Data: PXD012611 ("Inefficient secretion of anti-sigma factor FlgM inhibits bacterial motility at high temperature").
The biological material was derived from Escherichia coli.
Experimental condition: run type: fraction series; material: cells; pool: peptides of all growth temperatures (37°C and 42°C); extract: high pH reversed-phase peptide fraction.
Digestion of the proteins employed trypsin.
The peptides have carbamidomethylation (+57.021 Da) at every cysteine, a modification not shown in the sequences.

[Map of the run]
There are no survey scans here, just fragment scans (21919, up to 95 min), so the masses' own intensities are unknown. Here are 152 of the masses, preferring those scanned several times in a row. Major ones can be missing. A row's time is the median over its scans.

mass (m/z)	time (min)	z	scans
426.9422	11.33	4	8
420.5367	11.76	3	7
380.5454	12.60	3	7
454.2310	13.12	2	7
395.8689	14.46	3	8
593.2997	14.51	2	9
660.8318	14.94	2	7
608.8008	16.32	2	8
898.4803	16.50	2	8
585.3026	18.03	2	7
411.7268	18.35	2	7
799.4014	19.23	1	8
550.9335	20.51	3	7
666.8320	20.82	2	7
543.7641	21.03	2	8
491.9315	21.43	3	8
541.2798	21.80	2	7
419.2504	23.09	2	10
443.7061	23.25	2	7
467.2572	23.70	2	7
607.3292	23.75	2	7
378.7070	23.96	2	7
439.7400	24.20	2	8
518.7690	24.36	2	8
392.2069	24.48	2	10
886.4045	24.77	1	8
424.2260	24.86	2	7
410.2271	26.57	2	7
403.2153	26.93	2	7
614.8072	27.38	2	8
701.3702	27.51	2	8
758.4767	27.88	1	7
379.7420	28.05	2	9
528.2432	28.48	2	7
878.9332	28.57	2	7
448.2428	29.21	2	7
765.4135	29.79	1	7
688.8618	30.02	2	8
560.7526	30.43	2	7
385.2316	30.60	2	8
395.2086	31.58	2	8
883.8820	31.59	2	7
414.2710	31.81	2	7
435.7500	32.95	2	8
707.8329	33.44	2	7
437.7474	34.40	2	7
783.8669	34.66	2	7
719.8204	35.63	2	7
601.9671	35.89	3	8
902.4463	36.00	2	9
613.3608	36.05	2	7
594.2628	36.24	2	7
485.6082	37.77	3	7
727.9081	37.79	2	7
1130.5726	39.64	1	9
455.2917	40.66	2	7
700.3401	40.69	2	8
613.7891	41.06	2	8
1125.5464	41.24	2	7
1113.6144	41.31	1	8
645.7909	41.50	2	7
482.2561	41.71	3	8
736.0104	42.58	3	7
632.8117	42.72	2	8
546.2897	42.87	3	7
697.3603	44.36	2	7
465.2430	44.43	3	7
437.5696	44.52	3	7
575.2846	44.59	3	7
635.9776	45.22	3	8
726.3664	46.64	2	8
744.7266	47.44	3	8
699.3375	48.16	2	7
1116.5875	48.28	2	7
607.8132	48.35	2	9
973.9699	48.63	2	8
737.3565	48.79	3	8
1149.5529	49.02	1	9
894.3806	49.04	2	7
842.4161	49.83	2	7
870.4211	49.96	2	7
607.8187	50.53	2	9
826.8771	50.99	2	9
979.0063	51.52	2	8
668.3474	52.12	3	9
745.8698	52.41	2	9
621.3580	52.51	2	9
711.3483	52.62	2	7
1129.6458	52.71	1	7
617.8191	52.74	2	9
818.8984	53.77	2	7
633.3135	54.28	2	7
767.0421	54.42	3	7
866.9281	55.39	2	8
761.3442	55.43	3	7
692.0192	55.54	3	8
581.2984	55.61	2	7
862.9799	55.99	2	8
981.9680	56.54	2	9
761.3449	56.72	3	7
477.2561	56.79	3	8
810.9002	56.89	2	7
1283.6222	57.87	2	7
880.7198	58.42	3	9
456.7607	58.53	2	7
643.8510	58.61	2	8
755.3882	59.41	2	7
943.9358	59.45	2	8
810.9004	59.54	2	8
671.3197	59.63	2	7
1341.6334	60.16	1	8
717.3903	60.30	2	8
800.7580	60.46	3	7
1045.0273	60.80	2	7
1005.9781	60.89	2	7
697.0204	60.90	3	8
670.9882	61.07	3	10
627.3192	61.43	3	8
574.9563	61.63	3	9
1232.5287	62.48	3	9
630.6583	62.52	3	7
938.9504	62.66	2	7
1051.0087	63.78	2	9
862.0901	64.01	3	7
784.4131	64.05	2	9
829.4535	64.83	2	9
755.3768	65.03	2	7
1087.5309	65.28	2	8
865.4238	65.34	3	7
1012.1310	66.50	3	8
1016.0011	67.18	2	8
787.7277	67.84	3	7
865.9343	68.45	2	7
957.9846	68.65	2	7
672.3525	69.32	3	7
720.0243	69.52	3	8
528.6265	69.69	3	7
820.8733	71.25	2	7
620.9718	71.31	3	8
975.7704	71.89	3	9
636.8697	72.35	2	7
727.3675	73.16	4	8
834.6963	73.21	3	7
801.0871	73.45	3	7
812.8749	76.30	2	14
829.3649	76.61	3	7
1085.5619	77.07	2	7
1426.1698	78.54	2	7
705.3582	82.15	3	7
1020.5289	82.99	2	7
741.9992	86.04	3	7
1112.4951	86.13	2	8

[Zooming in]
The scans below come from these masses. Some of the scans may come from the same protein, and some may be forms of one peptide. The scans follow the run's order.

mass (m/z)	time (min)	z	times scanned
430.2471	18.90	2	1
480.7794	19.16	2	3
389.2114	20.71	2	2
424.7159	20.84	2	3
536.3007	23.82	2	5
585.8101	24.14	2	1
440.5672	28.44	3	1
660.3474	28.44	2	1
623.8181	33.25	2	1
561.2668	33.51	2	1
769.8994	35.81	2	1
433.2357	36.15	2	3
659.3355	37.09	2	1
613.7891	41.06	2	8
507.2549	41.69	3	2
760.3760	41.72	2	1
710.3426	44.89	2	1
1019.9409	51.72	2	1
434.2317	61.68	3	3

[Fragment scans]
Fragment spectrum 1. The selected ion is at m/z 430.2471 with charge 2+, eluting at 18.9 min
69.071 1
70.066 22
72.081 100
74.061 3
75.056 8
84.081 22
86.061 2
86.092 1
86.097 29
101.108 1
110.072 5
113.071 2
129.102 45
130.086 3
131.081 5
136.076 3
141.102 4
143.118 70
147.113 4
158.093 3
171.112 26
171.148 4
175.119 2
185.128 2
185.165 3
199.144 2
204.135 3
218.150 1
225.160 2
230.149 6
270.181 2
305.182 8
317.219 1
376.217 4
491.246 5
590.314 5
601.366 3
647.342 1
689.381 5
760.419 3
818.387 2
What each peak is:
72.08 Imm-V
74.06 Imm-T
84.08 Imm-K-NH3
101.11 Imm-K
129.10 y1-H2O
130.09 y1-NH3
143.12 a2
147.11 y1
171.11 b2
171.15 internal VV-CO
199.14 internal VV
204.14 y2
270.18 b3
305.18 y3
376.22 y4
491.25 y5
590.31 y6
689.38 y7
760.42 y8
Proposed peptides:
  VAVVDATGK - 99%
Source protein: Protein YhgF (yhgF, P46837)

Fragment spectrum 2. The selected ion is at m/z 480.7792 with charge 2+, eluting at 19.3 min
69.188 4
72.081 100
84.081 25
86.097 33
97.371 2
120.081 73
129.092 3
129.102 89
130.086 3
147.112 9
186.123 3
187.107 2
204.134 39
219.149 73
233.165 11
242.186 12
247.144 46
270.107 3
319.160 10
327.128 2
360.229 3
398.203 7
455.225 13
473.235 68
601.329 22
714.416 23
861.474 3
What each peak is:
72.08 Imm-V
84.08 Imm-K-NH3
86.10 Imm-L/I
120.08 Imm-F
129.10 y1-H2O
130.09 y1-NH3
147.11 y1
186.12 y2-H2O
187.11 y2-NH3
204.13 y2
219.15 a2
242.19 internal IK
247.14 b2
270.11 internal PGN(deam)
319.16 y3
327.13 internal PGN(deam)G
360.23 b3
398.20 internal KPGN(deam)
473.24 y5
601.33 y6
714.42 y7
861.47 y8
Proposed peptides:
  VFIKPGN(deam)GK - 99%
Source protein: Small ribosomal subunit protein uS9 (rpsI, P0A7X5)

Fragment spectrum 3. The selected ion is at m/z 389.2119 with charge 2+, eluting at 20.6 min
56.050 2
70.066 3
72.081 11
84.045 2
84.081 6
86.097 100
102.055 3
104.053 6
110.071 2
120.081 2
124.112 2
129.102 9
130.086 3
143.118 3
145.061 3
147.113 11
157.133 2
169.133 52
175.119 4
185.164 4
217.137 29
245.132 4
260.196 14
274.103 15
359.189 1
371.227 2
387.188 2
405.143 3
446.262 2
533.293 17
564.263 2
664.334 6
What each peak is:
84.05 Imm-E-H2O
84.08 Imm-K-NH3
86.10 Imm-L/I
102.06 Imm-E
104.05 Imm-M
129.10 y1-H2O
130.09 y1-NH3
145.06 internal SG
147.11 y1
217.14 a2
245.13 b2
260.20 y2
274.10 internal SGE
371.23 y3-H2O
387.19 internal SGEI
405.14 internal MSGE
446.26 y4
533.29 y5
664.33 y6
Proposed peptides:
  LMSGEIK - 98%
Source protein: Fumarate and nitrate reduction regulatory protein (fnr, P0A9E7)

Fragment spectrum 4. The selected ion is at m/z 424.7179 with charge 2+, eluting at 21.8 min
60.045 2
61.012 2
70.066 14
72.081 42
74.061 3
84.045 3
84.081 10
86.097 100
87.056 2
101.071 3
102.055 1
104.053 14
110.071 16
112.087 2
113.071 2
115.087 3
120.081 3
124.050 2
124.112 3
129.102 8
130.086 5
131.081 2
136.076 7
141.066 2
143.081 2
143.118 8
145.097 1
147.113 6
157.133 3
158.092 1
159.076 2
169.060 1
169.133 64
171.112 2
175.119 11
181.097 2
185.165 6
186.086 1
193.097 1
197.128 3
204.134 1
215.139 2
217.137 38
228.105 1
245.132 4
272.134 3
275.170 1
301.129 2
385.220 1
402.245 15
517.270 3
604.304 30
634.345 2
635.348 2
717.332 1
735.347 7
What each peak is:
60.05 Imm-S
86.10 Imm-L/I
87.06 Imm-N
104.05 Imm-M
112.09 Imm-R-NH3
158.09 y1-NH3
175.12 y1
217.14 a2
245.13 b2
272.13 y2-NH3
385.22 y3-NH3
402.25 y3
517.27 y4
604.30 y5
717.33 y6-H2O
735.35 y6
Proposed peptides:
  LMSDLNR - 99%
Source protein: HTH-type transcriptional regulator MalT (malT, Q8X701)

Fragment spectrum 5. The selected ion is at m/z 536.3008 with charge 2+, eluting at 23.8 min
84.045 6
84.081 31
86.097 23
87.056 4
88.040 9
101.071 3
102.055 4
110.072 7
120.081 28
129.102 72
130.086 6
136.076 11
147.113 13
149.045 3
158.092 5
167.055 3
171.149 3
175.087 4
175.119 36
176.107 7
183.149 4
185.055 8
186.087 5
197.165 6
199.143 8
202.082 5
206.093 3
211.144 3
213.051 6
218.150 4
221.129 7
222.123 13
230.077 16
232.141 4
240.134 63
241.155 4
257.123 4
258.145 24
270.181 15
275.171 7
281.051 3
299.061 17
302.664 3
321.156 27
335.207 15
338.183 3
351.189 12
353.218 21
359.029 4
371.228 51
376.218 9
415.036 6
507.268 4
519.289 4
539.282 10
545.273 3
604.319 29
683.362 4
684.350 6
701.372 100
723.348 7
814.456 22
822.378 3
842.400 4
What each peak is:
84.05 Imm-E-H2O
84.08 Imm-K-NH3
86.10 Imm-L/I
101.07 Imm-Q
102.06 a1
120.08 Imm-F
158.09 y1-NH3
175.12 y1
183.15 internal LP-CO
211.14 internal LP
240.13 b2-H2O
258.15 b2
302.66 y5²⁺
351.19 y6²⁺
353.22 b3-H2O
371.23 b3
507.27 y4
604.32 y5
684.35 y6-NH3
701.37 y6
814.46 y7
Proposed peptides:
  EKLPPGFQR - 99%
Source protein: Acetyl-coenzyme A carboxylase carboxyl transferase subunit beta (accD, P0A9Q6)

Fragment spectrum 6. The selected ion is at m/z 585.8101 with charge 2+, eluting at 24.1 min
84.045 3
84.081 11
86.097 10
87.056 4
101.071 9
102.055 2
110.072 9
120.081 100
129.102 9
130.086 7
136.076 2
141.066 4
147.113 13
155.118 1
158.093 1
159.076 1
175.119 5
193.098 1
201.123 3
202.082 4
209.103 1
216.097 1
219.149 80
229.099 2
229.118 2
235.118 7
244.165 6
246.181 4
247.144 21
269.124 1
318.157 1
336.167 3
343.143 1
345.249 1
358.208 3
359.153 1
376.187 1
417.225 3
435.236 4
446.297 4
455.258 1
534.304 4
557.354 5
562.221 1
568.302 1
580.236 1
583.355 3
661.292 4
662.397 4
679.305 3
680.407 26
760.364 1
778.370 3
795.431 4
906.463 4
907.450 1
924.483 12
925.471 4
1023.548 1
What each peak is:
84.05 Imm-E-H2O
84.08 Imm-K-NH3
102.06 Imm-E
110.07 Imm-H
120.08 Imm-F
129.10 y1-H2O
130.09 y1-NH3
147.11 y1
201.12 internal TV
219.15 a2
229.12 internal VE
235.12 internal PH
246.18 y2
247.14 b2
318.16 internal PHT-H2O
336.17 internal PHT
345.25 y3
376.19 b3
435.24 internal PHTV
446.30 y4
534.30 internal PHTVV
583.36 y5
662.40 y6-H2O
680.41 y6
795.43 y7
906.46 y8-H2O
907.45 y8-NH3
924.48 y8
1023.55 y9
Proposed peptides:
  FVEDPHTVVK - 99%
Source protein: Protein YhgF (yhgF, P46837)

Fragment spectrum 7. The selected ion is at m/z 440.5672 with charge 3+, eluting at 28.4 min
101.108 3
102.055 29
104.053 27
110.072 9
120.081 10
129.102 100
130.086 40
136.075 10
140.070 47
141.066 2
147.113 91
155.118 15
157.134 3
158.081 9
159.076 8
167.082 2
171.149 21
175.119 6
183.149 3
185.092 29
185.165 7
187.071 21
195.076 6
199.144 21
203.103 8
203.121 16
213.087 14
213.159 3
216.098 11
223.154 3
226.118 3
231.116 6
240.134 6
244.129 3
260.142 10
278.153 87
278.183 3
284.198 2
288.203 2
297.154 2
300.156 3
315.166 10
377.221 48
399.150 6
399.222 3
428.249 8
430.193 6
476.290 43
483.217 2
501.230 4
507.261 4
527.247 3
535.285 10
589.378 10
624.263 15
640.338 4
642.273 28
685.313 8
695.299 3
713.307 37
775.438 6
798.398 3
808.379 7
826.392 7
What each peak is:
101.11 Imm-K
102.06 a1
104.05 Imm-M
129.10 y1-H2O
130.09 y1-NH3
141.07 internal TG-H2O
147.11 y1
159.08 internal TG
171.15 internal VV-CO
185.17 internal LV-CO
187.07 internal GE
199.14 internal VV
203.10 a2
203.12 internal VM-CO
213.09 b2-H2O
213.16 internal LV
231.12 internal VM
244.13 internal KD
260.14 y2-H2O
278.15 y2
284.20 internal ALV
297.15 internal GEK-H2O
300.16 internal DAL
315.17 internal GEK
377.22 y3
399.15 b4-H2O
399.22 internal DALV
428.25 internal KDAL
430.19 internal GEKD
476.29 y4
527.25 b5-H2O
589.38 y5
642.27 b6-H2O
713.31 b7-H2O
775.44 y7
826.39 b8-H2O
Proposed peptides:
  ETGEKDALVVMK - 99%
Source protein: Acetyl-coenzyme A carboxylase carboxyl transferase subunit beta (accD, P0A9Q6)

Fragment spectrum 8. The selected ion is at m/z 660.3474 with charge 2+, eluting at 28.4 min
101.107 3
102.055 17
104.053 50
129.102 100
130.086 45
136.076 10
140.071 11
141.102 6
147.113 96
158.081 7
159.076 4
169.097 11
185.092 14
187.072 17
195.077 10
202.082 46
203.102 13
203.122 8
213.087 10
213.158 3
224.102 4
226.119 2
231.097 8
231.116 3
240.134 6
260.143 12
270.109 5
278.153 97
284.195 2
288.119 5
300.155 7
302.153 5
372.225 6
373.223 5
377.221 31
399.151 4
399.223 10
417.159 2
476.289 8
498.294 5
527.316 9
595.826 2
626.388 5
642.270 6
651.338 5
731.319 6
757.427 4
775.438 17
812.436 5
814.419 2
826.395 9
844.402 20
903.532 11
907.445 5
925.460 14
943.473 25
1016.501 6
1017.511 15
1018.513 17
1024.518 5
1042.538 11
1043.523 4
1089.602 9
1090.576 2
The same neutral mass as scan 7, in a different charge state and at about the same time. The peaks in common include scan 7's y1, y2, y3, y4 and y7.
What each peak is:
101.11 Imm-K
102.06 a1
104.05 Imm-M
129.10 y1-H2O
130.09 y1-NH3
147.11 y1
159.08 internal TG
187.07 internal GE
203.10 a2
203.12 internal VM-CO
213.09 b2-H2O
213.16 internal LV
231.10 b2
231.12 internal VM
260.14 y2-H2O
270.11 b3-H2O
278.15 y2
284.20 internal ALV
288.12 b3
300.16 internal DAL
377.22 y3
399.15 b4-H2O
399.22 internal DALV
417.16 b4
476.29 y4
595.83 y11²⁺
642.27 b6-H2O
651.34 parent-H2O²⁺
731.32 b7
757.43 y7-H2O
775.44 y7
826.40 b8-H2O
844.40 b8
903.53 y8
925.46 b9-H2O
943.47 b9
1042.54 b10
1089.60 y10
Proposed peptides:
  ETGEKDALVVMK - 99%
Source protein: Acetyl-coenzyme A carboxylase carboxyl transferase subunit beta (accD, P0A9Q6)

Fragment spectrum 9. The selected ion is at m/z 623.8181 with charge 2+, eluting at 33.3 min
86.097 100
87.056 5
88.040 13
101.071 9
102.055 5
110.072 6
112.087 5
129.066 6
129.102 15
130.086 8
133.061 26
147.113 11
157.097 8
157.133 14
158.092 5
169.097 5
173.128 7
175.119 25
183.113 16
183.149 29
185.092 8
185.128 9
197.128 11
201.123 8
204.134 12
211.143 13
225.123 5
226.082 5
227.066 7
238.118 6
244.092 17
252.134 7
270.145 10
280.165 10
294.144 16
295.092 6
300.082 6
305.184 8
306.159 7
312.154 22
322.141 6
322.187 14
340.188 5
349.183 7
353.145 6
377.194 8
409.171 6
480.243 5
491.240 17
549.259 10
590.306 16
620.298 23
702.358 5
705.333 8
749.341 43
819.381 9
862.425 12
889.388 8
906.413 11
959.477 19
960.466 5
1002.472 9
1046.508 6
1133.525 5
What each peak is:
86.10 Imm-L/I
102.06 Imm-E
112.09 Imm-R-NH3
158.09 y1-NH3
173.13 a2
175.12 y1
183.11 b2-H2O
201.12 b2
270.15 b3-H2O
340.19 internal PIE
349.18 y3
480.24 y9²⁺
549.26 y5
620.30 y6
749.34 y7
862.43 y8
959.48 y9
1046.51 y10
Proposed peptides:
  LSSPIEAAESSR - 99%
Source protein: HTH-type transcriptional regulator MalT (malT, Q8X701)

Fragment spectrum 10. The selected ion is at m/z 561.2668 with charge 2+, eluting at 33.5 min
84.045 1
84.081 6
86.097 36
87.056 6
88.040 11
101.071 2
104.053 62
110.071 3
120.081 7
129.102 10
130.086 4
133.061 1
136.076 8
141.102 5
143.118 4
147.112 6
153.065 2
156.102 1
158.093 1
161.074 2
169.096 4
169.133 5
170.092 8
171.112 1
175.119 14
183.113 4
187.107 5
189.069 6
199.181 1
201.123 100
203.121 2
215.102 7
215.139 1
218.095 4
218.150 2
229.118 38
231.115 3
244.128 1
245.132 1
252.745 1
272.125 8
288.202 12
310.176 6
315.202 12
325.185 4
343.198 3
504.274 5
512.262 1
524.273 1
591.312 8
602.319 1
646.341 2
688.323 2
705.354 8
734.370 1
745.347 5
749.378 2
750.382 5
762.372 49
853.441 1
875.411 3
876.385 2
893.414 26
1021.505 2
What each peak is:
84.05 Imm-E-H2O
86.10 Imm-L/I
87.06 Imm-N
88.04 a1
104.05 Imm-M
158.09 y1-NH3
161.07 internal MG-CO
175.12 y1
189.07 internal MG
201.12 a2
229.12 b2
245.13 internal LM
288.20 y2
504.27 y4
591.31 y5
688.32 y6-NH3
705.35 y6
745.35 y7-NH3
762.37 y7
876.39 y8-NH3
893.41 y8
Proposed peptides:
  DLMGNSSELR - 99%
Source protein: Protein YhgF (yhgF, P46837)

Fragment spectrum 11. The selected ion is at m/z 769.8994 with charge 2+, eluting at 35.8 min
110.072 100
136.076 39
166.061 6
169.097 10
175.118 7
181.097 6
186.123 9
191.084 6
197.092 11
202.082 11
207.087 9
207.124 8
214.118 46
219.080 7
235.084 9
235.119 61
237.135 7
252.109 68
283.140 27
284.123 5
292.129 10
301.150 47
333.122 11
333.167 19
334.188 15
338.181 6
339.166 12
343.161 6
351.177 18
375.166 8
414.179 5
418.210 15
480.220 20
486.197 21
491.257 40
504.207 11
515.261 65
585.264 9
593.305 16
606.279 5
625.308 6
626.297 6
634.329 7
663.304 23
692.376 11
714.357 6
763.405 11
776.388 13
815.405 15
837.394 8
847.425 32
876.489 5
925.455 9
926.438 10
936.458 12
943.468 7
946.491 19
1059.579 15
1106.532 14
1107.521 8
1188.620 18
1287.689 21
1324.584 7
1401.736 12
What each peak is:
110.07 Imm-H
175.12 y1
186.12 internal NV-CO
214.12 internal NV
235.08 b2-NH3
252.11 b2
333.17 b3-H2O
343.16 internal NVE
351.18 b3
480.22 b4
491.26 y5
593.31 b5
606.28 y6
663.30 y7
692.38 b6
763.41 b7
776.39 y8
847.43 y9
876.49 b8
946.49 y10
1059.58 y11
1188.62 y12
1287.69 y13
1401.74 y14
Proposed peptides:
  HNVELVAIGN(deam)GTASR - 99%
Source protein: Protein YhgF (yhgF, P46837)

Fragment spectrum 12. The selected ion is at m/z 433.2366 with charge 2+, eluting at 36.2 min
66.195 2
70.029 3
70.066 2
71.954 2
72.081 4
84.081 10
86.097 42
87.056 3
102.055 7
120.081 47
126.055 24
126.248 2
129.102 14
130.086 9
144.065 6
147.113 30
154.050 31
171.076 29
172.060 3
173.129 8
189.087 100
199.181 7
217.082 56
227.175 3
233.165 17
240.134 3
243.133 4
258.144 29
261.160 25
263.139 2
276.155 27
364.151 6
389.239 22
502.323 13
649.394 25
What each peak is:
84.08 Imm-K-NH3
86.10 Imm-L/I
102.06 Imm-E
120.08 Imm-F
129.10 y1-H2O
130.09 y1-NH3
147.11 y1
189.09 a2
199.18 internal LI-CO
217.08 b2
227.18 internal LI
233.17 internal FL-CO
243.13 internal IE
258.14 y2-H2O
261.16 internal FL
276.16 y2
364.15 b3
389.24 y3
502.32 y4
649.39 y5
Proposed peptides:
  SEFLIEK - 99%
Source protein: Acetyl-coenzyme A carboxylase carboxyl transferase subunit beta (accD, P0A9Q6)

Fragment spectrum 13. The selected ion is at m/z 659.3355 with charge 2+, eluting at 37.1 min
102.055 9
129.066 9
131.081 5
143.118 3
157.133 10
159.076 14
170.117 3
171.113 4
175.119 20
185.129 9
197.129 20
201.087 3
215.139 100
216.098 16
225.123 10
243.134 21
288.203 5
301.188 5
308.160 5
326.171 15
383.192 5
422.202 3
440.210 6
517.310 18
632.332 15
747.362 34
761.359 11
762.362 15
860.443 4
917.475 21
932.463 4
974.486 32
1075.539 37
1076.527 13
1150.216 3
What each peak is:
102.06 a1
131.08 internal TG-CO
143.12 internal GL-CO
159.08 internal TG
171.11 internal GL
175.12 y1
215.14 a2
216.10 internal TGG
225.12 b2-H2O
243.13 b2
288.20 y2
326.17 b3-H2O
383.19 b4-H2O
440.21 b5-H2O
517.31 y4
632.33 y5
747.36 y6
860.44 y7
917.48 y8
974.49 y9
1075.54 y10
Proposed peptides:
  EITGGLDDTQLR - 99%
Source protein: Protein YhgF (yhgF, P46837)

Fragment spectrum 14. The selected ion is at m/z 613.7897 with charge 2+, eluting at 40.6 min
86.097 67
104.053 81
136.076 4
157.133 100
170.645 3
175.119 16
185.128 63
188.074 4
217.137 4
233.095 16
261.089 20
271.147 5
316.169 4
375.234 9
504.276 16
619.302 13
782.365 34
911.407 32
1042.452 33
What each peak is:
86.10 Imm-L/I
104.05 Imm-M
136.08 Imm-Y
157.13 a2
175.12 y1
185.13 b2
233.10 internal ME-CO
261.09 internal ME
316.17 b3
375.23 y3
504.28 y4
619.30 y5
782.37 y6
911.41 y7
1042.45 y8
Proposed peptides:
  ALMEYDESLR - 99%
Source protein: Small ribosomal subunit protein uS9 (rpsI, P0A7X5)

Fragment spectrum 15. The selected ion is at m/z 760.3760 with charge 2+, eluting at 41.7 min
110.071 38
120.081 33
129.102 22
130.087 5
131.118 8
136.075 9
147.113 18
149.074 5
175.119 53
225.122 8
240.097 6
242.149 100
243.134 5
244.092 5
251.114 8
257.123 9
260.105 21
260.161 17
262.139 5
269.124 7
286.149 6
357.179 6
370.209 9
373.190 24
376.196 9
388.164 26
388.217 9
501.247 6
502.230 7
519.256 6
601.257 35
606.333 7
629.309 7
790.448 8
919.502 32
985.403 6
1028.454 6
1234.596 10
What each peak is:
120.08 Imm-F
175.12 y1
269.12 b2-NH3
286.15 b2
376.20 y3-NH3
601.26 b5
606.33 y5
790.45 y7
919.50 y8
1028.45 b9
1234.60 y11
Proposed peptides:
  ERAEDEAINVFAR - 99%
Source protein: Protein YhgF (yhgF, P46837)

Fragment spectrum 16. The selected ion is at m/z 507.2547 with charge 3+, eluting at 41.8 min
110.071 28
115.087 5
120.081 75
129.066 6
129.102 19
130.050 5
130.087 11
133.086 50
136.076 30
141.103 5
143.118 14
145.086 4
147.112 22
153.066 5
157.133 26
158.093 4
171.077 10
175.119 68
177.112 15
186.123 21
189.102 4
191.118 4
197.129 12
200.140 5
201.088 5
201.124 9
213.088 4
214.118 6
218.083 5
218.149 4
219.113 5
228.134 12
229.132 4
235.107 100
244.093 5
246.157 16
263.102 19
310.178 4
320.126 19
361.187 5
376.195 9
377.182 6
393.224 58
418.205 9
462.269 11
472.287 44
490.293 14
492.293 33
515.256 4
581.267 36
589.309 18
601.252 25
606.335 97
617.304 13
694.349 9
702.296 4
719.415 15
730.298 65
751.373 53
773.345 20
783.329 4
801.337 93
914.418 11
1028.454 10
Same neutral mass as scan 15, at another charge and at about the same time. Recurring here: that scan's b5, b9, y1 and y5.
What each peak is:
120.08 Imm-F
158.09 y1-NH3
175.12 y1
186.12 internal NV-CO
191.12 internal FA-CO
200.14 internal IN-CO
201.09 internal AE
214.12 internal NV
219.11 internal FA
228.13 internal IN
229.13 y2-NH3
235.11 b4-NH3²⁺
246.16 y2
361.19 internal NVF
376.20 y3-NH3
393.22 y3
492.29 y4
589.31 y5-NH3
601.25 b5
606.34 y5
719.42 y6
730.30 b6
773.35 a7
783.33 b7-H2O
801.34 b7
914.42 b8
1028.45 b9
Proposed peptides:
  ERAEDEAINVFAR - 99%
Source protein: Protein YhgF (yhgF, P46837)

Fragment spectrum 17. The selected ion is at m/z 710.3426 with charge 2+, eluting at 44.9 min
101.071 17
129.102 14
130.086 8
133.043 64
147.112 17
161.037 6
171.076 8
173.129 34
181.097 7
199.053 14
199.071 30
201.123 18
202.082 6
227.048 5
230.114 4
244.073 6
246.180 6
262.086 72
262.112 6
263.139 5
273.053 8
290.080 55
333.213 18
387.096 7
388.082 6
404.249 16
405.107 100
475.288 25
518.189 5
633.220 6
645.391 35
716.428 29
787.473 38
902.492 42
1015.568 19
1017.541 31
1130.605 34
What each peak is:
129.10 y1-H2O
130.09 y1-NH3
133.04 a1
147.11 y1
230.11 internal AAS
246.18 y2
262.09 a2
290.08 b2
333.21 y3
387.10 b3-H2O
404.25 y4
405.11 b3
475.29 y5
518.19 b4
633.22 b5
645.39 y7
716.43 y8
787.47 y9
902.49 y10
1015.57 y11
1130.61 y12
Proposed peptides:
  CEDLDAAGIAASVK - 99%
Source protein: Protein YebF (yebF, P33219)

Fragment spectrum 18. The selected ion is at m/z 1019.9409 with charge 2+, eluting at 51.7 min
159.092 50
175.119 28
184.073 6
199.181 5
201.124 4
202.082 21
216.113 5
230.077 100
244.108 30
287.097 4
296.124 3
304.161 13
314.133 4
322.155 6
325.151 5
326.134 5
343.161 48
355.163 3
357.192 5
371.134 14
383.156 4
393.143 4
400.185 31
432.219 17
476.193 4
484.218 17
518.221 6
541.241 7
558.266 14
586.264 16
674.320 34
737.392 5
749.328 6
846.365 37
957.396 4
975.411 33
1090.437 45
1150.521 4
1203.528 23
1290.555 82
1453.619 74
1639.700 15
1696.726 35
What each peak is:
159.09 Imm-W
175.12 y1
201.12 internal SL
202.08 a2
216.11 internal GW-CO
230.08 b2
244.11 internal GW
287.10 internal GDN
304.16 y2
325.15 b3-H2O
326.13 b3-NH3
343.16 b3
357.19 internal IGW
383.16 b4-NH3
400.19 b4
432.22 y3
558.27 a5
586.26 b5
674.32 y5
749.33 b6
846.37 y7
957.40 y8-H2O
975.41 y8
1090.44 y9
1203.53 y10
1290.56 y11
1453.62 y12
1639.70 y13
1696.73 y14
Proposed peptides:
  NDIGWYSLDEGDNQQER - 99%
Source protein: HTH-type transcriptional regulator MalT (malT, Q8X701)

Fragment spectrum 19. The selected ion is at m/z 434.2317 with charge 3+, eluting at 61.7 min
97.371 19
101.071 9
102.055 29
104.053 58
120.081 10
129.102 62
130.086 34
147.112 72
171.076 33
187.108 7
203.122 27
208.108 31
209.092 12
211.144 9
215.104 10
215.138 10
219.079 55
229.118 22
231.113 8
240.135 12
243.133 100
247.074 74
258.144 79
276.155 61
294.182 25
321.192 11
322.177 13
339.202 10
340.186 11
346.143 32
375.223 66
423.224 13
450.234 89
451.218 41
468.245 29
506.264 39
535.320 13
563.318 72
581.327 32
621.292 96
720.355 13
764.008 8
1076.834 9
What each peak is:
101.07 a1
102.06 Imm-E
104.05 Imm-M
129.10 y1-H2O
130.09 y1-NH3
147.11 y1
187.11 internal VD-CO
203.12 internal MV-CO
208.11 b2-H2O
209.09 b2-NH3
211.14 internal PL
215.10 internal VD
215.14 internal LE-CO
219.08 internal DM-CO
229.12 internal VE
231.11 internal MV
243.13 internal LE
247.07 internal DM
258.14 y2-H2O
276.16 y2
321.19 b3-H2O
322.18 b3-NH3
339.20 b3
340.19 internal PLE
346.14 internal VDM
375.22 y3
450.23 b4-H2O
451.22 b4-NH3
468.25 b4
506.26 y4
563.32 b5-H2O
581.33 b5
621.29 y5
720.36 y6
Proposed peptides:
  QPLELVDMVEK - 99%
Source protein: Small ribosomal subunit protein uS9 (rpsI, P0A7X5)

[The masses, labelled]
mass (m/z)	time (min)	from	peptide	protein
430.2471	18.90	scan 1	VAVVDATGK	yhgF
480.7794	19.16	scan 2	VFIKPGN(deam)GK	rpsI
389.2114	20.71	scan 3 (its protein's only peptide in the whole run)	LMSGEIK	fnr (rests on one peptide)
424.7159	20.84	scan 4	LMSDLNR	malT
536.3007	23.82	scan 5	EKLPPGFQR	accD
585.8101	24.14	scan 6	FVEDPHTVVK	yhgF
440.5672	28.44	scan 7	ETGEKDALVVMK	accD
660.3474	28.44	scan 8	ETGEKDALVVMK	accD
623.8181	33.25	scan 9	LSSPIEAAESSR	malT
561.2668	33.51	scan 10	DLMGNSSELR	yhgF
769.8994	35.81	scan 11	HNVELVAIGN(deam)GTASR	yhgF
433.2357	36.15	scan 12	SEFLIEK	accD
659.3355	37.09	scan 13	EITGGLDDTQLR	yhgF
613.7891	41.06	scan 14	ALMEYDESLR	rpsI
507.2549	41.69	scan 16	ERAEDEAINVFAR	yhgF
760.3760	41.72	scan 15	ERAEDEAINVFAR	yhgF
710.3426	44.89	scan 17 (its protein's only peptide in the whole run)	CEDLDAAGIAASVK	yebF (rests on one peptide)
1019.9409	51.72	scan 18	NDIGWYSLDEGDNQQER	malT
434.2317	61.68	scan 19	QPLELVDMVEK	rpsI

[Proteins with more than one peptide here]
- Scans 1, 6, 10, 11, 13, 15 and 16: 6 peptides of Protein YhgF (yhgF, P46837). These scans cover residues 43-54, 301-313, 342-350, 378-392, 589-598 and 687-696 of its 773 residues.
- Scans 2, 14 and 19: 3 peptides of Small ribosomal subunit protein uS9 (rpsI, P0A7X5). These scans cover residues 19-27, 50-60 and 86-95 of its 130 residues.
- Scans 4, 9 and 18: 3 peptides of HTH-type transcriptional regulator MalT (malT, Q8X701). These scans cover residues 57-73, 199-210 and 723-729 of its 901 residues.
- Scans 5, 7, 8 and 12: 3 peptides of Acetyl-coenzyme A carboxylase carboxyl transferase subunit beta (accD, P0A9Q6). These scans cover residues 101-112 and 239-254 of its 304 residues.